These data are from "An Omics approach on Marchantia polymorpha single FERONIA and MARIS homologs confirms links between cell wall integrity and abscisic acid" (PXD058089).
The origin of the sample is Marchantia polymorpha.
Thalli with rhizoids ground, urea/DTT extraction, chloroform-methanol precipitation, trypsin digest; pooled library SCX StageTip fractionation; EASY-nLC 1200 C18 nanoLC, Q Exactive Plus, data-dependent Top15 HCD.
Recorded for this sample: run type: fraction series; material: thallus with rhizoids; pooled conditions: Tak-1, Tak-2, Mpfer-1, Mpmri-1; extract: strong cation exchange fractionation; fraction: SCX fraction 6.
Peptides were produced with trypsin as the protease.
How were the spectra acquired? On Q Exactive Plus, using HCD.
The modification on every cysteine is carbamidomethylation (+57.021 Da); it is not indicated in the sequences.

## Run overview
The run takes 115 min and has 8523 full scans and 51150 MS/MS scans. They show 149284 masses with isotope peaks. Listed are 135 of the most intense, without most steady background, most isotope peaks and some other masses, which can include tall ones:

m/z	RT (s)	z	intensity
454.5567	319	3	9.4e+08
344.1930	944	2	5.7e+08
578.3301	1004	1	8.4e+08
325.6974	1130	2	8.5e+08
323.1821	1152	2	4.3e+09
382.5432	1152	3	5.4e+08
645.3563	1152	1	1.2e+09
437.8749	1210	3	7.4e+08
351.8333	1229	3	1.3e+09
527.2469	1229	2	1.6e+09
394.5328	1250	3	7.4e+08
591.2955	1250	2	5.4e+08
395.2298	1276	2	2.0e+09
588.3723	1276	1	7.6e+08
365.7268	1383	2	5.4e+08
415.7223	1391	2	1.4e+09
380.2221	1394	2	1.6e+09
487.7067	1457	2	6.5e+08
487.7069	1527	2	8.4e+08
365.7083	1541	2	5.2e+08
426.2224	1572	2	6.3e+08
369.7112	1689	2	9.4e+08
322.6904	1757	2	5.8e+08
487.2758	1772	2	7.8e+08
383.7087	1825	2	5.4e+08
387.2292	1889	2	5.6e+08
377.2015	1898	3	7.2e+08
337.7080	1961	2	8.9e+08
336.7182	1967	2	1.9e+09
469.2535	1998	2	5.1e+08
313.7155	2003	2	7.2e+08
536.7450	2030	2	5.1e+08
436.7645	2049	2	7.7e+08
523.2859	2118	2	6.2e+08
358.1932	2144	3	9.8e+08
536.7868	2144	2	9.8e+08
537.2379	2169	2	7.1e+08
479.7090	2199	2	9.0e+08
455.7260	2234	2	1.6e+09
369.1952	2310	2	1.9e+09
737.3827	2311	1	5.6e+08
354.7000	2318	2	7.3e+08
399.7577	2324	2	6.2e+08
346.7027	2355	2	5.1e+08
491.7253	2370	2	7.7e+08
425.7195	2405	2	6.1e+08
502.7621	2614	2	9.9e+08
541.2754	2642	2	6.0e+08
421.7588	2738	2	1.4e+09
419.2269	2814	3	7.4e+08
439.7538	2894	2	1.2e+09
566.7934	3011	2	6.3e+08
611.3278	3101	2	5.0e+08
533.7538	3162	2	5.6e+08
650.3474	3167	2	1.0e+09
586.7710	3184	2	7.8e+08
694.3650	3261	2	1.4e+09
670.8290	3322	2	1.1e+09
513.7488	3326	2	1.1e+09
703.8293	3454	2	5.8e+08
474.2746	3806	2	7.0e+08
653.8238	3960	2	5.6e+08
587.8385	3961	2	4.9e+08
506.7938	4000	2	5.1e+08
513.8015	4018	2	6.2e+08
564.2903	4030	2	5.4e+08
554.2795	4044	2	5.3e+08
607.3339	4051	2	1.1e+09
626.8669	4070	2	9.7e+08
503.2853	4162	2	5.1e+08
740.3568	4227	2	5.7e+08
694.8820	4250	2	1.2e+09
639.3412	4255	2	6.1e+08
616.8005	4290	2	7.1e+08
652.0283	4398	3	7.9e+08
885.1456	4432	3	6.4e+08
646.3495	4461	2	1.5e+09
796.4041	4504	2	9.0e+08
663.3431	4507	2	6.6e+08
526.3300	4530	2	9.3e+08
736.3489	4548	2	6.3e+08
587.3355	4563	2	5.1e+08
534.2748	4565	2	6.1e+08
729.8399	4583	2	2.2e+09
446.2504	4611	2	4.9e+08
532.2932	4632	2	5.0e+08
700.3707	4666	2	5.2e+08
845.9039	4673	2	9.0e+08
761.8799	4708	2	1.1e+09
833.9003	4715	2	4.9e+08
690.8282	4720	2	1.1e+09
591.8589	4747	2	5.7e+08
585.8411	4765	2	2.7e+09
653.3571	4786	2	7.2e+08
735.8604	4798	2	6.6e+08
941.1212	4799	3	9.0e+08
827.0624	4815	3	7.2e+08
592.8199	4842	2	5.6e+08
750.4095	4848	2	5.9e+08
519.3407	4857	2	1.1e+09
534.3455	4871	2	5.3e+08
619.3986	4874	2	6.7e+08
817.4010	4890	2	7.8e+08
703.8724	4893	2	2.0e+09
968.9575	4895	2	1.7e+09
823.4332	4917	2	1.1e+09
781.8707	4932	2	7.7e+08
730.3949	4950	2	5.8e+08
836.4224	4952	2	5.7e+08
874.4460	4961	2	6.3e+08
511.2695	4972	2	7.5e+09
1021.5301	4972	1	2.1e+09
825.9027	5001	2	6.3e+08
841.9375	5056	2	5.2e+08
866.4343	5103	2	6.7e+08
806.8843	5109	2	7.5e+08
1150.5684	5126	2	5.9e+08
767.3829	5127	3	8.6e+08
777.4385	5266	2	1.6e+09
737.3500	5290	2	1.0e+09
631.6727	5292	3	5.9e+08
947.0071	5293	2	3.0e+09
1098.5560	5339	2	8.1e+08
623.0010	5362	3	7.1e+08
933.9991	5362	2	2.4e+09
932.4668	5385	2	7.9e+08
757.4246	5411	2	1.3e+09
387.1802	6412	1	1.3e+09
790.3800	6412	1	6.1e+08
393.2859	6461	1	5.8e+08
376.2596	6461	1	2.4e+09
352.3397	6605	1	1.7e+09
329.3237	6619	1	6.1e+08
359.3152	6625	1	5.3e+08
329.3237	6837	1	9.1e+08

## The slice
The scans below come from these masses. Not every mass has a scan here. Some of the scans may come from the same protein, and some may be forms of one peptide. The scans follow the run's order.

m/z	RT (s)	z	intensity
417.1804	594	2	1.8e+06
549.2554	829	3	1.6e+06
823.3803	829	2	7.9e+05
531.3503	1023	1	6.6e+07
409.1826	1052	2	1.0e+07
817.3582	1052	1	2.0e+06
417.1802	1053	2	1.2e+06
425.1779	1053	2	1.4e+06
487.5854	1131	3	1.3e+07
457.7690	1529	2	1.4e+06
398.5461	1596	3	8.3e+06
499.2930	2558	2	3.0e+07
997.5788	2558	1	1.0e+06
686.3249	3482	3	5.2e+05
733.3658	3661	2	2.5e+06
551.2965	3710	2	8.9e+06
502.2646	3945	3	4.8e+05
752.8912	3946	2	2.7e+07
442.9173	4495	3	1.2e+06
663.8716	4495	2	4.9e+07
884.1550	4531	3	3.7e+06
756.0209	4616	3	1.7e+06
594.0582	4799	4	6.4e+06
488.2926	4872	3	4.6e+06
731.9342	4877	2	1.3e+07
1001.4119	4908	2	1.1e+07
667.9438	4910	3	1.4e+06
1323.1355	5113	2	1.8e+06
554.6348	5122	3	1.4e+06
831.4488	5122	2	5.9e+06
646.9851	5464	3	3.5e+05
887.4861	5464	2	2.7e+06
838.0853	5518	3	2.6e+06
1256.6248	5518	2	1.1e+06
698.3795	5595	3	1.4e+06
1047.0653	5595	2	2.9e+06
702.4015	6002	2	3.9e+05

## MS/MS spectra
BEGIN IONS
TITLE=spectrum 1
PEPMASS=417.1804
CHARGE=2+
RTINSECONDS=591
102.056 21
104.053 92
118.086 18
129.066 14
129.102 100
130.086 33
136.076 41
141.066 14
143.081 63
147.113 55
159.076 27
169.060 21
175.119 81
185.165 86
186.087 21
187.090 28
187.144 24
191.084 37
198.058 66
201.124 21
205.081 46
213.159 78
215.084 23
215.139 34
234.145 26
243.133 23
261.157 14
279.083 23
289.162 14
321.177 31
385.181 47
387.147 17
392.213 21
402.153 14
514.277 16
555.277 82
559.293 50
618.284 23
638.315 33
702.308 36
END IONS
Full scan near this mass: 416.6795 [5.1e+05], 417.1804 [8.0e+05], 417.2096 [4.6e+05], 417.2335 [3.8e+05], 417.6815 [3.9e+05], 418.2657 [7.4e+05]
Top candidate: MM[Oxidation]YASSK
Est. probability: 90%
Other contenders: M[Oxidation]MYASSK - 10%
The peaks do not settle the modification site.
Source protein: ADF-H domain-containing protein (AXG93_2727s1120, A0A176VEX0)
Identified fragments, taking the likeliest candidate: y(1)-H2O at 129.102 | immonium M at 104.053 | y(5) at 555.277 | y(1) at 147.113 | precursor-CH4SO^2 at 385.181 | immonium Y at 136.076 | y(6) at 702.308 | y(1)-NH3 at 130.086 | y(6)-CH4SO at 638.315 | y(3) at 321.177 | y(2) at 234.145 | b(2) at 279.083 | b(2)-CH4SO at 215.084 | y(4) at 392.213

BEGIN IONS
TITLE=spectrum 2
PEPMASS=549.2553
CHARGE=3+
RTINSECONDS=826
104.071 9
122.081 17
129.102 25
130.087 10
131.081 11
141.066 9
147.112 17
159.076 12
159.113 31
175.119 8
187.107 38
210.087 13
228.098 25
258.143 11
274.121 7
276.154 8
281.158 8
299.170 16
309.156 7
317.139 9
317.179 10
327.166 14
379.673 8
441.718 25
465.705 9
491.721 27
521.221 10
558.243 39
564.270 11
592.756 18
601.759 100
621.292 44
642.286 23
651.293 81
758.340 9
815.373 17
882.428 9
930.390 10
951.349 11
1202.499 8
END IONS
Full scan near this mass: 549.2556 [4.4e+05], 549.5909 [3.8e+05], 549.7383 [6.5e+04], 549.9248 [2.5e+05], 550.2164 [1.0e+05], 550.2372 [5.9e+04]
Top candidate: GTSVVSGQDGHGGTGSSR
Est. probability: 99%
Other contenders: nothing close
Source protein: Deoxynucleoside kinase domain-containing protein (AXG93_1520s1010, A0A176VG54)
Identified fragments: y(13)^2 at 601.759 | y(14)^2 at 651.293 | y(7) at 621.292 | y(12)^2 at 558.243 | internal-SV at 187.107 | internal-SV-CO at 159.113 | b(3)-H2O at 228.098 | y(14)-H2O^2 at 642.286 | y(13)-H2O^2 at 592.756 | y(9) at 815.373 | b(4)-H2O at 327.166 | b(2) at 159.076 | a(2) at 131.081 | y(6) at 564.270 | y(10) at 930.390 | y(11)-NH3^2 at 521.221 | y(10)^2 at 465.705 | y(8) at 758.340 | b(2)-H2O at 141.066 | y(1) at 175.119 | y(13) at 1202.499 | y(8)^2 at 379.673

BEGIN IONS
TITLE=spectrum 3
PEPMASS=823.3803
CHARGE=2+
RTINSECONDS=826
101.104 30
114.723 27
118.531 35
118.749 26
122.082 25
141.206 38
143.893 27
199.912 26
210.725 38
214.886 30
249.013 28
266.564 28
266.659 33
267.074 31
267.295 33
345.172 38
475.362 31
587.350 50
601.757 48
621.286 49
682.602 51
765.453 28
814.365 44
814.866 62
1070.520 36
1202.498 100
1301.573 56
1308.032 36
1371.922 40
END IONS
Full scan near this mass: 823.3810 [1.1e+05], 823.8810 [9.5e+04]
The same neutral mass as scan 2, at another charge and at about the same time. Shared peaks include scan 2's y(7), y(13) and y(13)^2.
Top candidate: GTSVVSGQDGHGGTGSSR
Est. probability: 60%
Other contenders: nothing close
Source protein: Deoxynucleoside kinase domain-containing protein (AXG93_1520s1010, A0A176VG54), if the peptide is right
Identified fragments: y(13) at 1202.498 | precursor-NH3^2 at 814.866 | y(14) at 1301.573 | y(7) at 621.286 | y(13)^2 at 601.757 | precursor-H2O^2 at 814.365 | b(4) at 345.172

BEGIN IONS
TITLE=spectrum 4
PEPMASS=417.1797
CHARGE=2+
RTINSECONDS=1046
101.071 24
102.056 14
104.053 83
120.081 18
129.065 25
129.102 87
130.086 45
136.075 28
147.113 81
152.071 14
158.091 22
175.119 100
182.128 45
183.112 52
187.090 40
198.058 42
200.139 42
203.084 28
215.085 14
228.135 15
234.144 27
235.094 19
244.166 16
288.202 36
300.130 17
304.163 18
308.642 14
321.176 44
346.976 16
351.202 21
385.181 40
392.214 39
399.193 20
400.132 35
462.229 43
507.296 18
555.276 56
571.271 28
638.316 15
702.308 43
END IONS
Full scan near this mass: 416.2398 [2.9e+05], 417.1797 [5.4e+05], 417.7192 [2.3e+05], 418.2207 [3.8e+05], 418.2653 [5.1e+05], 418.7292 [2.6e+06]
The same precursor as scan 1, but 8 min later. The peaks in common include that scan's y(1), y(2), y(3), y(4), y(5) and y(6).
Top candidate: MM[Oxidation]YASSK
Est. probability: 75%
Other contenders: M[Oxidation]MYASSK - 15%; MMYSSSK - 10%
Source protein: ADF-H domain-containing protein (AXG93_2727s1120, A0A176VEX0)
Identified fragments, taking the likeliest candidate: y(1)-H2O at 129.102 | immonium M at 104.053 | y(1) at 147.113 | y(5) at 555.276 | y(1)-NH3 at 130.086 | y(3) at 321.176 | y(6) at 702.308 | precursor-CH4SO^2 at 385.181 | y(4) at 392.214 | immonium Y at 136.075 | y(2) at 234.144 | y(6)-CH4SO at 638.316 | b(2)-CH4SO at 215.085

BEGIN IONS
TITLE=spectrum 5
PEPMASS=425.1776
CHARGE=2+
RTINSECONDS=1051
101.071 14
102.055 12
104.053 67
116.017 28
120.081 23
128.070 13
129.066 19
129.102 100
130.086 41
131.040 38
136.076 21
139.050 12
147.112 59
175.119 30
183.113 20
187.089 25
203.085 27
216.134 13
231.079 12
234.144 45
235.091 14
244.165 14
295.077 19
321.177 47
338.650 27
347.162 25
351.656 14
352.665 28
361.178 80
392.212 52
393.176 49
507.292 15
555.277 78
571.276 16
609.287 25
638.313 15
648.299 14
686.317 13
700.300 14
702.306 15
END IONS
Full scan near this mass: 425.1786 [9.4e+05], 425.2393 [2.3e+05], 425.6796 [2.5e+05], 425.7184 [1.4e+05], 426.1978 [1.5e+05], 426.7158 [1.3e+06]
Compared with scan 1, this peptide measures about 15.99 Da heavier. The peaks in common include scan 1's y(1), y(2), y(3), y(4), y(5) and y(6). Moved by the same mass: scan 1's b(2) to 295.077.
Top candidate: M[Oxidation]M[Oxidation]YASSK
Est. probability: 99%
Other contenders: nothing close
Source protein: ADF-H domain-containing protein (AXG93_2727s1120, A0A176VEX0)
Identified fragments: y(1)-H2O at 129.102 | y(5) at 555.277 | immonium M at 104.053 | y(1) at 147.112 | y(4) at 392.212 | precursor-CH4SO^2 at 393.176 | y(3) at 321.177 | y(2) at 234.144 | y(1)-NH3 at 130.086 | immonium Y at 136.076 | b(2) at 295.077 | y(6) at 702.306 | y(6)-CH4SO at 638.313 | y(6)^2 at 351.656 | y(2)-H2O at 216.134 | b(2)-CH4SO at 231.079

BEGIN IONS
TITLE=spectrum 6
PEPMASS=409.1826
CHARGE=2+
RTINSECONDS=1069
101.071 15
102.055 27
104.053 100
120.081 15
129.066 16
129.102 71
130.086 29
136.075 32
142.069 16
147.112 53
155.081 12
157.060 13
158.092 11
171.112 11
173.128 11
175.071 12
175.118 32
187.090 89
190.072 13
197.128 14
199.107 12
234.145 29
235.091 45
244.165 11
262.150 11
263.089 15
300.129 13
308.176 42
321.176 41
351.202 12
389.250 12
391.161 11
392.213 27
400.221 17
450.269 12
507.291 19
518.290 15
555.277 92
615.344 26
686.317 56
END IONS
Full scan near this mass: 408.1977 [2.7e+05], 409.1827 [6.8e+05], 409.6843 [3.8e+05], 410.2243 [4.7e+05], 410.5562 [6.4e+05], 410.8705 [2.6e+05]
Compared with scan 1, this peptide measures about 16.00 Da lighter. The peaks in common include that scan's y(1), y(2), y(3), y(4) and y(5). Moved by the same mass: scan 1's b(2) to 263.089, y(6) to 686.317.
Top candidate: MMYASSK
Est. probability: 99%
Other contenders: nothing close
Source protein: ADF-H domain-containing protein (AXG93_2727s1120, A0A176VEX0)
Identified fragments: immonium M at 104.053 | y(5) at 555.277 | y(1)-H2O at 129.102 | y(6) at 686.317 | y(1) at 147.112 | a(2) at 235.091 | y(3) at 321.176 | immonium Y at 136.075 | y(2) at 234.145 | y(1)-NH3 at 130.086 | y(4) at 392.213 | b(2) at 263.089 | internal-SS-H2O at 157.060 | internal-SS at 175.071

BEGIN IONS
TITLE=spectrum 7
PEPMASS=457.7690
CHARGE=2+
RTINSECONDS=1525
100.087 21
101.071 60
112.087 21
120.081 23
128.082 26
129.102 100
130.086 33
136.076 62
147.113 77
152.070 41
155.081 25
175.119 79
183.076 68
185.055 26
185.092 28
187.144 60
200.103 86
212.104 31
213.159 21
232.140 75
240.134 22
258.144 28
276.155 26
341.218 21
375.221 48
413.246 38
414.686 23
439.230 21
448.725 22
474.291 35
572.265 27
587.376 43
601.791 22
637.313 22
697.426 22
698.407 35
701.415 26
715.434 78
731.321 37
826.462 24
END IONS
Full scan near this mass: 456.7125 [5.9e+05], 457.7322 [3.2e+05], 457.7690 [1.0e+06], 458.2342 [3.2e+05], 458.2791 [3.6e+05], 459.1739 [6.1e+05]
Top candidate: AQQIVVEK
Est. probability: 99%
Other contenders: nothing close
Source protein: ADF-H domain-containing protein (AXG93_2727s1120, A0A176VEX0)
Identified fragments: y(1)-H2O at 129.102 | b(2) at 200.103 | y(6) at 715.434 | y(1) at 147.113 | b(2)-NH3 at 183.076 | immonium Q at 101.071 | y(3) at 375.221 | y(5) at 587.376 | y(7)-H2O^2 at 413.246 | y(6)-NH3 at 698.407 | y(4) at 474.291 | y(1)-NH3 at 130.086 | y(2)-H2O at 258.144 | y(2) at 276.155 | y(7)-NH3 at 826.462 | y(6)-H2O at 697.426 | internal-QIV at 341.218 | internal-IV at 213.159

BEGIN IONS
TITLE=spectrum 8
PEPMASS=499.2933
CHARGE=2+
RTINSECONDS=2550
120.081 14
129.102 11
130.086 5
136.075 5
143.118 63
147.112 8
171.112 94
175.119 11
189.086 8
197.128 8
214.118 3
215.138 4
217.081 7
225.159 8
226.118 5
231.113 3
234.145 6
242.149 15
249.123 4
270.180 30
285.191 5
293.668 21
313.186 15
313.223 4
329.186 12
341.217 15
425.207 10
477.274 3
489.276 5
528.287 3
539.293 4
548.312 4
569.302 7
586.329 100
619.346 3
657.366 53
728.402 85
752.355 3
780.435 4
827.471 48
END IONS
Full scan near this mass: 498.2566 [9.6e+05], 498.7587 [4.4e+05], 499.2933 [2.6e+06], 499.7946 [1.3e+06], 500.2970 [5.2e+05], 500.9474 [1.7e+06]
Top candidate: AVVAAPSNLR
Est. probability: 99%
Other contenders: nothing close
Source protein: Clathrin adaptor alpha/beta/gamma-adaptin appendage Ig-like subdomain domain-containing protein (AXG93_4102s1020, A0A176VW45)
Identified fragments: y(5) at 586.329 | b(2) at 171.112 | y(7) at 728.402 | a(2) at 143.118 | y(6) at 657.366 | y(8) at 827.471 | b(3) at 270.180 | y(5)^2 at 293.668 | internal-VAA at 242.149 | b(4) at 341.217 | y(6)^2 at 329.186 | y(1) at 175.119 | y(5)-NH3 at 569.302 | y(4) at 489.276 | a(4) at 313.223

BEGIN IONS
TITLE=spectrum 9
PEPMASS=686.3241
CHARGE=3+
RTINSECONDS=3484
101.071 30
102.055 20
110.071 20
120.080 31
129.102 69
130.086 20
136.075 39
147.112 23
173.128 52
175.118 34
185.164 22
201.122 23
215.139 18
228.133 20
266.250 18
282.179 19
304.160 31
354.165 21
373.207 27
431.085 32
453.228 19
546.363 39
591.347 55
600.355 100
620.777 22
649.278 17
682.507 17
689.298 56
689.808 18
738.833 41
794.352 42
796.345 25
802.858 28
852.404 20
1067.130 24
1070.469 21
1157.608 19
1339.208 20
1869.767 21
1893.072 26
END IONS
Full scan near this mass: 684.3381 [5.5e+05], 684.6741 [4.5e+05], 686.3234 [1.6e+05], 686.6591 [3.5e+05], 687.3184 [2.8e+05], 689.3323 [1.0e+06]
Top candidate: [Gln->pyro-Glu]-QEIVQVHGSGDKFTDEER
Est. probability: 99%
Other contenders: nothing close
Source protein: Ferrochelatase (Mp_7g00290, A0AAF6BUP1)
Identified fragments: y(12)^2 at 689.298 | y(14)-NH3^2 at 794.352 | y(13)^2 at 738.833 | y(1) at 175.118 | immonium F at 120.080 | y(2) at 304.160 | immonium Q at 101.071 | y(14)^2 at 802.858 | y(6) at 796.345 | y(11)^2 at 620.777 | b(3) at 354.165 | immonium H at 110.071 | y(15)^2 at 852.404 | immonium E at 102.055 | b(4) at 453.228 | y(5) at 649.278

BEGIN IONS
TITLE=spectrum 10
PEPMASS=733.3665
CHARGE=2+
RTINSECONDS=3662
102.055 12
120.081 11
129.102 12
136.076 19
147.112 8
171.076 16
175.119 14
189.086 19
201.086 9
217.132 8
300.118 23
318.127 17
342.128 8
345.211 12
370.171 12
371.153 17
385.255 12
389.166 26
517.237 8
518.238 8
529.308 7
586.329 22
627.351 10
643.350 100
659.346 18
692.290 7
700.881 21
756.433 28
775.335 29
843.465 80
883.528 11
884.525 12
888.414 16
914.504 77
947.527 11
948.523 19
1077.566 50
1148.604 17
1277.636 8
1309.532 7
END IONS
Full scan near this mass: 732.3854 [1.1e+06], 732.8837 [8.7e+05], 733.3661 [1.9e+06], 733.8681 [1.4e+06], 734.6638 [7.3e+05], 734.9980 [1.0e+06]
Top candidate: STEAYASIGGGSPLR
Est. probability: 99%
Other contenders: nothing close
Source protein: Ferrochelatase (Mp_7g00290, A0AAF6BUP1)
Identified fragments: y(7) at 643.350 | y(9) at 843.465 | y(10) at 914.504 | y(11) at 1077.566 | y(8) at 756.433 | b(4) at 389.166 | b(3)-H2O at 300.118 | y(6) at 586.329 | b(2) at 189.086 | immonium Y at 136.076 | y(12) at 1148.604 | b(3) at 318.127 | b(4)-H2O at 371.153 | b(2)-H2O at 171.076 | y(1) at 175.119 | immonium E at 102.055 | y(3) at 385.255 | internal-EA at 201.086 | y(13) at 1277.636 | y(5) at 529.308 | b(7)-H2O at 692.290

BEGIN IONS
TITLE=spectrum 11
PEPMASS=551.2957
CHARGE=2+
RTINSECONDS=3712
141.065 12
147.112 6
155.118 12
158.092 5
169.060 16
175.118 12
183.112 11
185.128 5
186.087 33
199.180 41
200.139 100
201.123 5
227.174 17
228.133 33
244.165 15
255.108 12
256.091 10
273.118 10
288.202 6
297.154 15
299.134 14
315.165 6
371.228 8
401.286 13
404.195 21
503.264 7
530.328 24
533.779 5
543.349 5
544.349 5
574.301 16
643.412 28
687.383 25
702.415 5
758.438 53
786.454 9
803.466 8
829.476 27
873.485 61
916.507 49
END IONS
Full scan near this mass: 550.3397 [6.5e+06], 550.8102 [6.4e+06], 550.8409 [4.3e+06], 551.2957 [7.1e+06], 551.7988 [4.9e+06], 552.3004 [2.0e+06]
Top candidate: ANSADIELLR
Est. probability: 90%
Other contenders: nothing close
Source protein: TauD/TfdA-like domain-containing protein (Mp_5g22780, A0AAF6BL88)
Identified fragments: y(6) at 758.438 | y(8) at 916.507 | b(2) at 186.087 | y(5) at 643.412 | y(7) at 829.476 | y(4) at 530.328 | b(2)-NH3 at 169.060 | y(3) at 401.286 | y(1) at 175.118 | b(3)-H2O at 255.108 | b(3)-NH3 at 256.091 | b(3) at 273.118 | y(2) at 288.202 | a(2) at 158.092
Likely also present: NISVIAVCPK (2+), giving y(1) at 147.112 | b(2) at 228.133 | y(2) at 244.165 | b(3) at 315.165 | y(3) at 404.195 | y(4) at 503.264 | y(5) at 574.301 | y(6) at 687.383 | y(7) at 786.454 | y(8) at 873.485

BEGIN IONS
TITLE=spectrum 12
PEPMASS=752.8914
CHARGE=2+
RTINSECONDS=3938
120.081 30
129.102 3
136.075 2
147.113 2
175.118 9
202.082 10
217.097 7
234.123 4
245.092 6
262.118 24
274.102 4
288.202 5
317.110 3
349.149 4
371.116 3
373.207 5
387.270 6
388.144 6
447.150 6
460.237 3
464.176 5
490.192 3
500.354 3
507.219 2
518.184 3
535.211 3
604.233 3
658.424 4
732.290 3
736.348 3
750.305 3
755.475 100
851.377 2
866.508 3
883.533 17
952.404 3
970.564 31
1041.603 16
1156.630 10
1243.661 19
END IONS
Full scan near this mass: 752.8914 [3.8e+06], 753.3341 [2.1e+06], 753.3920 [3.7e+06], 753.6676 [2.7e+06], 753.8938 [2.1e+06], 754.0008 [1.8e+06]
Top candidate: FNSDASQPSALVIR
Est. probability: 99%
Other contenders: nothing close
Source protein: TauD/TfdA-like domain-containing protein (Mp_5g22780, A0AAF6BL88)
Identified fragments: y(7) at 755.475 | y(9) at 970.564 | immonium F at 120.081 | b(2) at 262.118 | y(12) at 1243.661 | y(8) at 883.533 | y(10) at 1041.603 | internal-NS at 202.082 | y(11) at 1156.630 | y(1) at 175.118 | y(3) at 387.270 | b(2)-NH3 at 245.092 | b(4)-NH3 at 447.150 | internal-NSDA at 388.144 | y(2) at 288.202 | b(4) at 464.176 | internal-SDA at 274.102 | y(6) at 658.424 | b(3) at 349.149 | a(2) at 234.123 | y(4) at 500.354 | b(5)-NH3 at 518.184 | internal-NSD at 317.110 | b(7) at 750.305 | b(5) at 535.211 | y(8)-NH3 at 866.508 | b(6)-H2O at 604.233 | b(7)-H2O at 732.290 | a(5) at 507.219

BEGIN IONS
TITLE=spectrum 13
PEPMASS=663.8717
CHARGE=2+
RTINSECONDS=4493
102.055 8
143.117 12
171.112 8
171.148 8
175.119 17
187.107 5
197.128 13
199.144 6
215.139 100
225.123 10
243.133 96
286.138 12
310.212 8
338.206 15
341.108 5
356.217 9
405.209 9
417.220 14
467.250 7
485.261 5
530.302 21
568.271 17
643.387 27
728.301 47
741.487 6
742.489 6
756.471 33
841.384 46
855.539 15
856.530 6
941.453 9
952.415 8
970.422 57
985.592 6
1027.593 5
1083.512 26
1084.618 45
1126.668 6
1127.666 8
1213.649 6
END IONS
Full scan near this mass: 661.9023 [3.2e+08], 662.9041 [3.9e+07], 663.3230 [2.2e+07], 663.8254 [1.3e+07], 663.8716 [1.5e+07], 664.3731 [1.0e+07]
Top candidate: LEGGDVLLLNQR
Est. probability: 99%
Other contenders: nothing close
Source protein: TauD/TfdA-like domain-containing protein (Mp_5g22780, A0AAF6BL88)
Identified fragments: a(2) at 215.139 | b(2) at 243.133 | y(10) at 1084.618 | y(6) at 756.471 | y(5) at 643.387 | y(4) at 530.302 | y(1) at 175.119 | y(7) at 855.539 | y(3) at 417.220 | b(2)-H2O at 225.123 | immonium E at 102.055 | y(11) at 1213.649 | y(9) at 1027.593
Likely also present: ELIELCYTER (2+), giving b(3) at 356.217 | y(3) at 405.209 | b(4) at 485.261 | y(4) at 568.271 | y(5) at 728.301 | y(6) at 841.384 | y(7) at 970.422 | y(8) at 1083.512

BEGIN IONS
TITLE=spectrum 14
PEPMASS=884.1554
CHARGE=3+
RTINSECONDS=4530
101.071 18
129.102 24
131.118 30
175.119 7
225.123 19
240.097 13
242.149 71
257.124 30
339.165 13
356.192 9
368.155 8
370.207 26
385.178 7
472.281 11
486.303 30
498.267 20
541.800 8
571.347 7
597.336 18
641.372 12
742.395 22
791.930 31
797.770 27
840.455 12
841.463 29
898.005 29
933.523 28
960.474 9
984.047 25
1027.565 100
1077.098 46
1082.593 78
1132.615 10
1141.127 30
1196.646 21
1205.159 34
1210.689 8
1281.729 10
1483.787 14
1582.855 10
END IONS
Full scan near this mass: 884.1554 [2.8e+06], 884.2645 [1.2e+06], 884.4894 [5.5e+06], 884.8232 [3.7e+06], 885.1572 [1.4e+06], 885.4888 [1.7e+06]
Top candidate: LQQQVSTALVVSDAKPNGASAVPLTR
Est. probability: 99%
Other contenders: nothing close
Source protein: Clathrin adaptor alpha/beta/gamma-adaptin appendage Ig-like subdomain domain-containing protein (AXG93_4102s1020, A0A176VW45)
Identified fragments: y(21)^2 at 1027.565 | y(11) at 1082.593 | b(2) at 242.149 | y(22)^2 at 1077.098 | y(24)^2 at 1205.159 | y(16)^2 at 791.930 | y(23)^2 at 1141.127 | y(4) at 486.303 | internal-QQ at 257.124 | y(17)^2 at 841.463 | y(18)^2 at 898.005 | y(19)^2 at 933.523 | b(3) at 370.207 | y(20)^2 at 984.047 | y(15)^2 at 742.395 | y(24)-NH3^2 at 1196.646 | b(4) at 498.267 | b(2)-NH3 at 225.123 | b(5) at 597.336 | immonium Q at 101.071 | y(15) at 1483.787 | y(13)^2 at 641.372 | y(23)-NH3^2 at 1132.615 | y(16) at 1582.855 | y(13) at 1281.729 | internal-QQV at 356.192 | y(11)^2 at 541.800 | y(12) at 1210.689 | y(1) at 175.119

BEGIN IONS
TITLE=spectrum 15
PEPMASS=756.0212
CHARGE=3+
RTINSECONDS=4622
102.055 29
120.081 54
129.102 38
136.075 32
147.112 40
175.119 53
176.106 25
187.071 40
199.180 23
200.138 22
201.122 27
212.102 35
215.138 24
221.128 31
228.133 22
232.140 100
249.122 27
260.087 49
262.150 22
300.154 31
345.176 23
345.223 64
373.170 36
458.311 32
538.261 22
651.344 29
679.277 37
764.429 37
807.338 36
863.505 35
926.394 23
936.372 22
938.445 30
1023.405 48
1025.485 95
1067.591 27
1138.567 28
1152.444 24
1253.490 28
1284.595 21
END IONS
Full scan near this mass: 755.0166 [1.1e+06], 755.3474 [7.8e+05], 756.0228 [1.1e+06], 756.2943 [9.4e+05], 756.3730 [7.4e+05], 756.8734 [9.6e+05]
Top candidate: FTPNPSAAILTESEQCEQSR with an M+1 precursor
Est. probability: 90%
Other contenders: nothing close
Source protein: TauD/TfdA-like domain-containing protein (Mp_5g22780, A0AAF6BL88)
Identified fragments: immonium F at 120.081 | y(1) at 175.119 | y(8) at 1023.405 | y(5) at 679.277 | y(6) at 807.338 | a(2) at 221.128 | immonium E at 102.055 | y(10) at 1253.490 | b(2) at 249.122 | y(9) at 1152.444 | y(2) at 262.150 | y(7) at 936.372 | internal-PNPSAA at 538.261

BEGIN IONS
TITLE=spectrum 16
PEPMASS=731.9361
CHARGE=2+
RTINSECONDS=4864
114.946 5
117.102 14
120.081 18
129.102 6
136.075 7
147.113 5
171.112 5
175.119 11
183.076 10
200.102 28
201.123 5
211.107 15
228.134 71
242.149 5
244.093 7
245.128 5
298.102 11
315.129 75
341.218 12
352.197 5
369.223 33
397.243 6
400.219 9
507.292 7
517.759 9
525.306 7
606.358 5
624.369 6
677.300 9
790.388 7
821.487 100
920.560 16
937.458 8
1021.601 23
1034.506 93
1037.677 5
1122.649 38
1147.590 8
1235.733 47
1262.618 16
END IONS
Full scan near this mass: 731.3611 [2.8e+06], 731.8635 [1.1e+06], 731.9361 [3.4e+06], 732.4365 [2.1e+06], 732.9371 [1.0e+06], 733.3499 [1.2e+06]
Top candidate: VQLTTVPEIIPPR
Est. probability: 99%
Other contenders: nothing close
Source protein: Clathrin adaptor alpha/beta/gamma-adaptin appendage Ig-like subdomain domain-containing protein (AXG93_4102s1020, A0A176VW45)
Identified fragments: y(7) at 821.487 | b(2) at 228.134 | y(11) at 1235.733 | y(10) at 1122.649 | y(3) at 369.223 | y(9) at 1021.601 | y(8) at 920.560 | b(2)-NH3 at 211.107 | b(3) at 341.218 | y(1) at 175.119 | b(5)-H2O at 525.306 | b(6)-H2O at 624.369 | y(3)-NH3 at 352.197 | internal-TV at 201.123 | internal-QL at 242.149

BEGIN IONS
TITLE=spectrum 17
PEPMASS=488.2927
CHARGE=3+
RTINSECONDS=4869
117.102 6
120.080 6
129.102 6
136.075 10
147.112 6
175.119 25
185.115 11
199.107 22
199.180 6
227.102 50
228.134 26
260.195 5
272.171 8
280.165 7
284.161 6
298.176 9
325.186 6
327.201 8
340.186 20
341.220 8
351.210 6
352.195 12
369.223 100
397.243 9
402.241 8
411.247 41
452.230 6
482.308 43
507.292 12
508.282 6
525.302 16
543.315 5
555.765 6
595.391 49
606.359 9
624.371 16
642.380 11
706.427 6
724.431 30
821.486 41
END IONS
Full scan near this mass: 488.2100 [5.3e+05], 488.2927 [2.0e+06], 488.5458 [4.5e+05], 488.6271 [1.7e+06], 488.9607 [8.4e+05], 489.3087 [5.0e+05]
Same neutral mass as scan 16, at another charge and at about the same time. Shared peaks include that scan's b(2), b(3), y(1), y(3) and y(7).
Top candidate: VQLTTVPEIIPPR
Est. probability: 99%
Other contenders: nothing close
Source protein: Clathrin adaptor alpha/beta/gamma-adaptin appendage Ig-like subdomain domain-containing protein (AXG93_4102s1020, A0A176VW45)
Identified fragments: y(3) at 369.223 | internal-PE at 227.102 | y(5) at 595.391 | y(4) at 482.308 | y(7)^2 at 411.247 | y(7) at 821.486 | y(6) at 724.431 | b(2) at 228.134 | y(1) at 175.119 | internal-PE-CO at 199.107 | internal-PEI at 340.186 | b(5)-H2O at 525.302 | b(6)-H2O at 624.371 | y(3)-NH3 at 352.195 | b(6) at 642.380 | y(3)^2 at 185.115 | internal-TVP at 298.176 | y(7)-H2O^2 at 402.241 | y(2) at 272.171 | b(3) at 341.220 | internal-TVP-H2O at 280.165 | y(6)-H2O at 706.427 | b(5) at 543.315

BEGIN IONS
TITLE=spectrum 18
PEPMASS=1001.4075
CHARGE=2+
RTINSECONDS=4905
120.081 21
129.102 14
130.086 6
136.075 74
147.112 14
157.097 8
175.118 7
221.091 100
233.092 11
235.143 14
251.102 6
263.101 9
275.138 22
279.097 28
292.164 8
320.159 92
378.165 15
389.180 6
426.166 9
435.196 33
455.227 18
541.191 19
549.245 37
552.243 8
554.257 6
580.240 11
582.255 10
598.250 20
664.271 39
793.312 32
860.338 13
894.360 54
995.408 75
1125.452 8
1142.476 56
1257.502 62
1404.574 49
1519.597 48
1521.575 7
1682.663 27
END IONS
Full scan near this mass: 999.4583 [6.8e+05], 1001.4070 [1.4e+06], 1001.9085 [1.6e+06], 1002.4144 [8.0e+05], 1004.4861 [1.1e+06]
Top candidate: YGVYDFDFTTEDNCQK
Est. probability: 90%
Other contenders: nothing close
Source protein: ADF-H domain-containing protein (AXG93_2727s1120, A0A176VEX0)
Identified fragments: b(2) at 221.091 | b(3) at 320.159 | y(8) at 995.408 | immonium Y at 136.075 | y(10) at 1257.502 | y(9) at 1142.476 | y(7) at 894.360 | y(11) at 1404.574 | y(12) at 1519.597 | y(5) at 664.271 | y(4) at 549.245 | y(6) at 793.312 | internal-YD at 279.097 | y(13) at 1682.663 | immonium F at 120.081 | b(5) at 598.250 | internal-YDFD at 541.191 | internal-VYD at 378.165 | y(1)-H2O at 129.102 | y(1) at 147.112 | b(7) at 860.338 | b(5)-H2O at 580.240 | internal-DF at 263.101 | internal-YDF at 426.166 | internal-GV at 157.097 | a(3) at 292.164 | y(9)-NH3 at 1125.452 | y(1)-NH3 at 130.086 | internal-YD-CO at 251.102

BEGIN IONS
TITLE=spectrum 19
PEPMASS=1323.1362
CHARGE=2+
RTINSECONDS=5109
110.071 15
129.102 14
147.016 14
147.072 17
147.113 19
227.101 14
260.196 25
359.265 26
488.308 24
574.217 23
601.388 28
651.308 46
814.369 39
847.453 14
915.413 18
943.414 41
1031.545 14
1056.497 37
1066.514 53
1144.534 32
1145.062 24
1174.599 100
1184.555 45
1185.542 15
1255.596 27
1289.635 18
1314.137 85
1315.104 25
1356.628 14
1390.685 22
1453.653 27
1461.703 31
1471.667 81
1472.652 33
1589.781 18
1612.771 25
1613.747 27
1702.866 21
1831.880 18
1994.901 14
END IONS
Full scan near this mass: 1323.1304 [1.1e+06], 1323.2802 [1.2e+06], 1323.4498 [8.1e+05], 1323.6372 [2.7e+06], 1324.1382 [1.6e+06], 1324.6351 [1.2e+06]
Top candidate: ELDGVHYELQATDPTEMDIEVIK
Est. probability: 99%
Other contenders: nothing close
Source protein: ADF-H domain-containing protein (AXG93_2727s1120, A0A176VEX0)
Identified fragments: y(10) at 1174.599 | precursor-H2O^2 at 1314.137 | b(13) at 1471.667 | y(18)^2 at 1066.514 | b(6) at 651.308 | b(10) at 1184.555 | b(8) at 943.414 | b(7) at 814.369 | b(9) at 1056.497 | y(13) at 1461.703 | y(5) at 601.388 | b(13)-H2O at 1453.653 | b(11) at 1255.596 | y(3) at 359.265 | y(2) at 260.196 | y(4) at 488.308 | internal-PTEMD at 574.217 | y(12) at 1390.685 | y(15) at 1702.866 | y(1) at 147.113 | a(8) at 915.413 | y(11) at 1289.635 | y(14) at 1589.781 | y(16) at 1831.880 | immonium H at 110.071 | y(7) at 847.453 | y(1)-H2O at 129.102 | b(12) at 1356.628

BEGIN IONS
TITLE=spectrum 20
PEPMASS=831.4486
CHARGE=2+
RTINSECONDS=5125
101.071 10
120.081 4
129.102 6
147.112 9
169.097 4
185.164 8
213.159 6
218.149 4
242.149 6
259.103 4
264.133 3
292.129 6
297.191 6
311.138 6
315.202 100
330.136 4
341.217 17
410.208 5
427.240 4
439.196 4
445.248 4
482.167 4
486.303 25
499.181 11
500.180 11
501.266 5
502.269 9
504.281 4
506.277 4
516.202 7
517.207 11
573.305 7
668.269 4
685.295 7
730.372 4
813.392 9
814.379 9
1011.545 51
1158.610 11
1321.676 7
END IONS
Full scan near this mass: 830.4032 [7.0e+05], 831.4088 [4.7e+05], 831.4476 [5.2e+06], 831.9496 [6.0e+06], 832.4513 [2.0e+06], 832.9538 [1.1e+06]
Top candidate: VLQYFPAIEDPTIR
Est. probability: 90%
Other contenders: nothing close
Source protein: Clathrin adaptor alpha/beta/gamma-adaptin appendage Ig-like subdomain domain-containing protein (AXG93_4102s1020, A0A176VW45)
Identified fragments: y(9) at 1011.545 | y(4) at 486.303 | b(3) at 341.217 | y(10) at 1158.610 | immonium Q at 101.071 | a(2) at 185.164 | y(11) at 1321.676 | b(2) at 213.159 | internal-QYF at 439.196 | b(4) at 504.281 | immonium F at 120.081 | y(9)^2 at 506.277 | y(6) at 730.372

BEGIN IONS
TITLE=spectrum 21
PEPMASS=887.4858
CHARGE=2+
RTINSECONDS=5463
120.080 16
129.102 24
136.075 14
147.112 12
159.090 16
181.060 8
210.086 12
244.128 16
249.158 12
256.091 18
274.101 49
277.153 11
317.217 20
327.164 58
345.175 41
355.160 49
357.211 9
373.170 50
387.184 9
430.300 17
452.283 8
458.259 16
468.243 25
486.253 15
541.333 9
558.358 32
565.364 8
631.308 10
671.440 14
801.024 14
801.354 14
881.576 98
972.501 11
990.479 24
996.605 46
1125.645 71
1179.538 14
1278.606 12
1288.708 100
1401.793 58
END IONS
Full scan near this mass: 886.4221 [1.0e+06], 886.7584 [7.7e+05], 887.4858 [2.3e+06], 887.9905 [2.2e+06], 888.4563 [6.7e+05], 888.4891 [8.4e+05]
Top candidate: ESGVLYEDPLIQIGIK
Est. probability: 99%
Other contenders: nothing close
Source protein: Clathrin adaptor alpha/beta/gamma-adaptin appendage Ig-like subdomain domain-containing protein (AXG93_4102s1020, A0A176VW45)
Identified fragments: y(11) at 1288.708 | y(8) at 881.576 | y(10) at 1125.645 | y(12) at 1401.793 | b(4) at 373.170 | b(4)-H2O at 355.160 | b(3) at 274.101 | y(9) at 996.605 | a(4) at 345.175 | y(5) at 558.358 | b(5)-H2O at 468.243 | y(1)-H2O at 129.102 | y(3) at 317.217 | b(3)-H2O at 256.091 | y(4) at 430.300 | a(5) at 458.259 | internal-SGV at 244.128 | b(5) at 486.253 | immonium Y at 136.075 | y(6) at 671.440 | y(1) at 147.112 | internal-LY-CO at 249.158 | internal-LY at 277.153 | b(6)-H2O at 631.308 | y(5)-NH3 at 541.333 | internal-SGVL at 357.211 | internal-PLIQ at 452.283 | internal-PLIQI at 565.364

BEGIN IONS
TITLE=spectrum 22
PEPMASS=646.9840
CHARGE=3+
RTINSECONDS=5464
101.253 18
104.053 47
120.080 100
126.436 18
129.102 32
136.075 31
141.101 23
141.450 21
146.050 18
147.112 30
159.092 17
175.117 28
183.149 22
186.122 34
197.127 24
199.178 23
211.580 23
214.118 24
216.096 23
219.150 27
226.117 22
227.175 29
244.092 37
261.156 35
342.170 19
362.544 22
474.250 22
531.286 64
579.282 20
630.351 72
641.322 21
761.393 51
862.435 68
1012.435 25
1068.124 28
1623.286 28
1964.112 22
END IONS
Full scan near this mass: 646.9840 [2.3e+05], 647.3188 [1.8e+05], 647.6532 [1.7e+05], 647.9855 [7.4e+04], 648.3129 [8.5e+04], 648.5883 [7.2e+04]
Top candidate: NETFQCLALTMVGNVGGK
Est. probability: 90%
Other contenders: nothing close
Source protein: Clathrin adaptor alpha/beta/gamma-adaptin appendage Ig-like subdomain domain-containing protein (AXG93_4102s1020, A0A176VW45)
Identified fragments: immonium F at 120.080 | y(7) at 630.351 | y(9) at 862.435 | y(6) at 531.286 | y(8) at 761.393 | immonium M at 104.053 | b(2) at 244.092 | y(3) at 261.156 | y(2)-H2O at 186.122 | y(1)-H2O at 129.102 | y(1) at 147.112 | internal-NV at 214.118 | a(2) at 216.096

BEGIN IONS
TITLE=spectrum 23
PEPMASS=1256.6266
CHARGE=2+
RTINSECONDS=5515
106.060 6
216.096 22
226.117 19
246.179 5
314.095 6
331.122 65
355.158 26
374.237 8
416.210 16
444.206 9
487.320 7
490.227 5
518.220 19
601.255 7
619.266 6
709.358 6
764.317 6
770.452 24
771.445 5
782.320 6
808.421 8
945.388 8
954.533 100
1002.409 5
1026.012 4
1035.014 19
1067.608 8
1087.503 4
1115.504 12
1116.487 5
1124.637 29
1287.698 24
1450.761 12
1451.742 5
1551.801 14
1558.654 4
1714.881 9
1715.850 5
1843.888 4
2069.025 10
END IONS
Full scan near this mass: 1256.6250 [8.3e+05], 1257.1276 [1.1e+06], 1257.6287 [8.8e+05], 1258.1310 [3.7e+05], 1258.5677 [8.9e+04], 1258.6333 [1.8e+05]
Top candidate: SQDIPQEYTYYGIPSPWLQVK
Est. probability: 99%
Other contenders: nothing close
Source protein: Clathrin adaptor alpha/beta/gamma-adaptin appendage Ig-like subdomain domain-containing protein (AXG93_4102s1020, A0A176VW45)
Identified fragments: y(8) at 954.533 | b(3) at 331.122 | y(10) at 1124.637 | internal-PQE at 355.158 | y(6) at 770.452 | y(11) at 1287.698 | b(2) at 216.096 | y(17)^2 at 1035.014 | internal-PQ at 226.117 | internal-PQEY at 518.220 | a(4) at 416.210 | y(13) at 1551.801 | y(12) at 1450.761 | y(17) at 2069.025 | b(4) at 444.206 | y(14) at 1714.881 | y(3) at 374.237 | y(9) at 1067.608 | y(4) at 487.320 | b(3)-NH3 at 314.095 | internal-PSPWLQ at 709.358 | internal-PQEYT at 619.266 | y(2) at 246.179 | y(17)-H2O^2 at 1026.012

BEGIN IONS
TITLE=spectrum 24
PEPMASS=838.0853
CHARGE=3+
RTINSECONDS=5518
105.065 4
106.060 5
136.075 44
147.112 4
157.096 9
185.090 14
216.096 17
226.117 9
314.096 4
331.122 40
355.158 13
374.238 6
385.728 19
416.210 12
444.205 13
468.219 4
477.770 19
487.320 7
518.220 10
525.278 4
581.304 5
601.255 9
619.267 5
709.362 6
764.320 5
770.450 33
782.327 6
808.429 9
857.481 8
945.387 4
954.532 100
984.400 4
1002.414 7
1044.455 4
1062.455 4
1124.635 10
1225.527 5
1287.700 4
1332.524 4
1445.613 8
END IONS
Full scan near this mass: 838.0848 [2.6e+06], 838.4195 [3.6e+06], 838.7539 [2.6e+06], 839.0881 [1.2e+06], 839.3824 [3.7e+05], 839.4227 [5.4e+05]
The same neutral mass as scan 23, in a different charge state and at about the same time. Recurring here: that scan's b(3), b(4), y(3), y(4), y(6), y(8), y(10) and y(11).
Top candidate: SQDIPQEYTYYGIPSPWLQVK
Est. probability: 99%
Other contenders: nothing close
Source protein: Clathrin adaptor alpha/beta/gamma-adaptin appendage Ig-like subdomain domain-containing protein (AXG93_4102s1020, A0A176VW45)
Identified fragments: y(8) at 954.532 | immonium Y at 136.075 | b(3) at 331.122 | y(6) at 770.450 | y(6)^2 at 385.728 | y(8)^2 at 477.770 | b(2) at 216.096 | internal-PS at 185.090 | internal-PQE at 355.158 | b(4) at 444.205 | a(4) at 416.210 | y(10) at 1124.635 | internal-PQEY at 518.220 | internal-PS-CO at 157.096 | internal-PQ at 226.117 | y(7) at 857.481 | b(12) at 1445.613 | y(4) at 487.320 | internal-PSPWLQ at 709.362 | y(3) at 374.238 | internal-PQEYTY at 782.327 | internal-PQEYT at 619.267 | b(10) at 1225.527 | internal-PSPWL at 581.304 | y(11) at 1287.700 | b(9) at 1062.455 | internal-PWLQ at 525.278 | b(3)-NH3 at 314.096 | b(9)-H2O at 1044.455 | y(1) at 147.112 | internal-PSPW at 468.219

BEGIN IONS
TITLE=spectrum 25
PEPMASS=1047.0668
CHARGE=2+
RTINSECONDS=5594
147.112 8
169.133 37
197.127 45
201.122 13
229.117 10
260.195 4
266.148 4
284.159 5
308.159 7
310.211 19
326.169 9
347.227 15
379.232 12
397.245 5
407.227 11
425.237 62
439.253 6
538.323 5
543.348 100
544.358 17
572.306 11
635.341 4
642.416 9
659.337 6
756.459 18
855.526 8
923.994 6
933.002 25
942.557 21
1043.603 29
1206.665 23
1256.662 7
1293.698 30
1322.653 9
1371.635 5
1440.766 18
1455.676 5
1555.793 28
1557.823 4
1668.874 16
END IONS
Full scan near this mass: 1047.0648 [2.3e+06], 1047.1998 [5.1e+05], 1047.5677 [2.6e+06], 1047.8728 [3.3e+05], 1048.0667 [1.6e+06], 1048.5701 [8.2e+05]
Top candidate: EVPVLDFSYTSVNVPVSLK
Est. probability: 99%
Other contenders: nothing close
Source protein: Clathrin adaptor alpha/beta/gamma-adaptin appendage Ig-like subdomain domain-containing protein (AXG93_4102s1020, A0A176VW45)
Identified fragments: y(5) at 543.348 | b(4) at 425.237 | internal-VP at 197.127 | internal-VP-CO at 169.133 | y(12) at 1293.698 | y(10) at 1043.603 | y(14) at 1555.793 | y(17)^2 at 933.002 | y(11) at 1206.665 | y(9) at 942.557 | internal-PVL at 310.211 | y(7) at 756.459 | y(13) at 1440.766 | y(15) at 1668.874 | y(3) at 347.227 | a(2) at 201.122 | b(4)-H2O at 407.227 | internal-PVLDF at 572.306 | b(2) at 229.117 | b(3) at 326.169 | y(6) at 642.416 | y(8) at 855.526 | y(1) at 147.112 | b(3)-H2O at 308.159 | internal-PVLDFS at 659.337 | y(17)-H2O^2 at 923.994 | b(5) at 538.323 | internal-PVS at 284.159 | a(4) at 397.245 | y(2) at 260.195 | b(6)-H2O at 635.341 | internal-PVS-H2O at 266.148

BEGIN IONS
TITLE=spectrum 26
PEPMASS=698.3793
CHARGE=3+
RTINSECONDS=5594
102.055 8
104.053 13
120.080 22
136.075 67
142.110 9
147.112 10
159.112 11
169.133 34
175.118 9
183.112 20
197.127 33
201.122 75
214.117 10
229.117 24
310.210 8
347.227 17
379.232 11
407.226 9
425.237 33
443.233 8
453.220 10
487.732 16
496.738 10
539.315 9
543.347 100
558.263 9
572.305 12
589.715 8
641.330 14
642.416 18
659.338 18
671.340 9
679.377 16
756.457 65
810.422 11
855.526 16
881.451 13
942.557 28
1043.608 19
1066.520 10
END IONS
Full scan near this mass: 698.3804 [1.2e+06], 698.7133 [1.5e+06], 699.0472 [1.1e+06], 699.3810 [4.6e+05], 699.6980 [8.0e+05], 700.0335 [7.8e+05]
Same neutral mass as scan 25, at another charge and at about the same time. Recurring here: that scan's y(1), y(3), y(5), y(6), y(7), y(8), y(9) and y(10).
Top candidate: EVPVLDFSYTSVNVPVSLK
Est. probability: 99%
Other contenders: nothing close
Source protein: Clathrin adaptor alpha/beta/gamma-adaptin appendage Ig-like subdomain domain-containing protein (AXG93_4102s1020, A0A176VW45)
Identified fragments: y(5) at 543.347 | a(2) at 201.122 | immonium Y at 136.075 | y(7) at 756.457 | internal-VP-CO at 169.133 | internal-VP at 197.127 | b(4) at 425.237 | y(9) at 942.557 | b(2) at 229.117 | immonium F at 120.080 | y(10) at 1043.608 | internal-PVLDFS at 659.338 | y(6) at 642.416 | y(3) at 347.227 | y(8) at 855.526 | internal-PVLDF at 572.305 | internal-VN at 214.117 | y(1) at 147.112 | b(4)-H2O at 407.226 | a(1) at 102.055 | internal-PVL at 310.210

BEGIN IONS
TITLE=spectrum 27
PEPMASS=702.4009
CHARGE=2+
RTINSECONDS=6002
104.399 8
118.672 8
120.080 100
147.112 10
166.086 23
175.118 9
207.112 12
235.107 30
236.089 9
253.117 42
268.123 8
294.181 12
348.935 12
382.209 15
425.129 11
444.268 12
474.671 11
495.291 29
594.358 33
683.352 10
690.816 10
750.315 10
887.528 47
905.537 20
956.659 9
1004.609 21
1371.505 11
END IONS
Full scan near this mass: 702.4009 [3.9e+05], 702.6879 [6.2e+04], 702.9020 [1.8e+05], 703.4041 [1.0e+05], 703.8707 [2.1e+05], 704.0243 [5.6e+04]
Top candidate: no reliable match

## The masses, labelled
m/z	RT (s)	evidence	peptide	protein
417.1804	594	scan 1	MM[Oxidation]YASSK (site uncertain)	ADF-H domain-containing protein (A0A176VEX0)
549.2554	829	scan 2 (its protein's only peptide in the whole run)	GTSVVSGQDGHGGTGSSR	Deoxynucleoside kinase domain-containing protein (A0A176VG54) (rests on one peptide)
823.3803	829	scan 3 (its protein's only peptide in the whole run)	GTSVVSGQDGHGGTGSSR (uncertain)	Deoxynucleoside kinase domain-containing protein (A0A176VG54), if the peptide is right (rests on one peptide)
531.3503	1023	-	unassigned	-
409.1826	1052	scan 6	MMYASSK	ADF-H domain-containing protein (A0A176VEX0)
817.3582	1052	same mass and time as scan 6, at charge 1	MMYASSK	ADF-H domain-containing protein (A0A176VEX0)
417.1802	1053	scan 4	MM[Oxidation]YASSK (modification uncertain)	ADF-H domain-containing protein (A0A176VEX0)
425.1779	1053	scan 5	M[Oxidation]M[Oxidation]YASSK	ADF-H domain-containing protein (A0A176VEX0)
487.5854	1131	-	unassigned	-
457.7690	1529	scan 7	AQQIVVEK	ADF-H domain-containing protein (A0A176VEX0)
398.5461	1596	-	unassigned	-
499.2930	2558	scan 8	AVVAAPSNLR	Clathrin adaptor alpha/beta/gamma-adaptin appendage Ig-like subdomain domain-containing protein (A0A176VW45)
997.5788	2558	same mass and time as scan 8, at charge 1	AVVAAPSNLR	Clathrin adaptor alpha/beta/gamma-adaptin appendage Ig-like subdomain domain-containing protein (A0A176VW45)
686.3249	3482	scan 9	[Gln->pyro-Glu]-QEIVQVHGSGDKFTDEER	Ferrochelatase (A0AAF6BUP1)
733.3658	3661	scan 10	STEAYASIGGGSPLR	Ferrochelatase (A0AAF6BUP1)
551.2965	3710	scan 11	ANSADIELLR	TauD/TfdA-like domain-containing protein (A0AAF6BL88)
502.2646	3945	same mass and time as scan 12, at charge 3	FNSDASQPSALVIR	TauD/TfdA-like domain-containing protein (A0AAF6BL88)
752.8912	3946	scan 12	FNSDASQPSALVIR	TauD/TfdA-like domain-containing protein (A0AAF6BL88)
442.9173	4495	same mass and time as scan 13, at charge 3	LEGGDVLLLNQR	TauD/TfdA-like domain-containing protein (A0AAF6BL88)
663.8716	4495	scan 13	LEGGDVLLLNQR	TauD/TfdA-like domain-containing protein (A0AAF6BL88)
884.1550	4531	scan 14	LQQQVSTALVVSDAKPNGASAVPLTR	Clathrin adaptor alpha/beta/gamma-adaptin appendage Ig-like subdomain domain-containing protein (A0A176VW45)
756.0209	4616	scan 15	FTPNPSAAILTESEQCEQSR with an M+1 precursor	TauD/TfdA-like domain-containing protein (A0AAF6BL88)
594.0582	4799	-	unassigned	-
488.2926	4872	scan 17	VQLTTVPEIIPPR	Clathrin adaptor alpha/beta/gamma-adaptin appendage Ig-like subdomain domain-containing protein (A0A176VW45)
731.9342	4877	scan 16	VQLTTVPEIIPPR	Clathrin adaptor alpha/beta/gamma-adaptin appendage Ig-like subdomain domain-containing protein (A0A176VW45)
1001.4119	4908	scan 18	YGVYDFDFTTEDNCQK	ADF-H domain-containing protein (A0A176VEX0)
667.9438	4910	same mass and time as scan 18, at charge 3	YGVYDFDFTTEDNCQK	ADF-H domain-containing protein (A0A176VEX0)
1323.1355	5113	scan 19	ELDGVHYELQATDPTEMDIEVIK	ADF-H domain-containing protein (A0A176VEX0)
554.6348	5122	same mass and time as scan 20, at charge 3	VLQYFPAIEDPTIR	Clathrin adaptor alpha/beta/gamma-adaptin appendage Ig-like subdomain domain-containing protein (A0A176VW45)
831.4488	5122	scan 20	VLQYFPAIEDPTIR	Clathrin adaptor alpha/beta/gamma-adaptin appendage Ig-like subdomain domain-containing protein (A0A176VW45)
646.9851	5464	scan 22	NETFQCLALTMVGNVGGK	Clathrin adaptor alpha/beta/gamma-adaptin appendage Ig-like subdomain domain-containing protein (A0A176VW45)
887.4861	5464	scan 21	ESGVLYEDPLIQIGIK	Clathrin adaptor alpha/beta/gamma-adaptin appendage Ig-like subdomain domain-containing protein (A0A176VW45)
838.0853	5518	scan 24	SQDIPQEYTYYGIPSPWLQVK	Clathrin adaptor alpha/beta/gamma-adaptin appendage Ig-like subdomain domain-containing protein (A0A176VW45)
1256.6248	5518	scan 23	SQDIPQEYTYYGIPSPWLQVK	Clathrin adaptor alpha/beta/gamma-adaptin appendage Ig-like subdomain domain-containing protein (A0A176VW45)
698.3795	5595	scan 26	EVPVLDFSYTSVNVPVSLK	Clathrin adaptor alpha/beta/gamma-adaptin appendage Ig-like subdomain domain-containing protein (A0A176VW45)
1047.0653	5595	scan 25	EVPVLDFSYTSVNVPVSLK	Clathrin adaptor alpha/beta/gamma-adaptin appendage Ig-like subdomain domain-containing protein (A0A176VW45)
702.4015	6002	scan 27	unassigned	-

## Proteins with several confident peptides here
- Scans 1, 4, 5, 6, 7, 18 and 19: 4 peptides of ADF-H domain-containing protein (AXG93_2727s1120, A0A176VEX0). These scans cover residues 86-93, 115-130, 158-164 and 170-192 of its 196 residues.
- Scans 8, 14, 16, 17, 20, 21, 22, 23, 24, 25 and 26: 8 peptides of Clathrin adaptor alpha/beta/gamma-adaptin appendage Ig-like subdomain domain-containing protein (AXG93_4102s1020, A0A176VW45). These scans cover residues 181-198, 296-316, 320-333, 705-730, 868-883, 910-932 and 949-967 of its 1099 residues.
- Scans 9 and 10: 2 peptides of Ferrochelatase (Mp_7g00290, A0AAF6BUP1). These scans cover residues 146-163 and 219-233 of its 576 residues.
- Scans 11, 12, 13 and 15: 4 peptides of TauD/TfdA-like domain-containing protein (Mp_5g22780, A0AAF6BL88). These scans cover residues 86-105, 173-186, 312-321 and 397-408 of its 461 residues.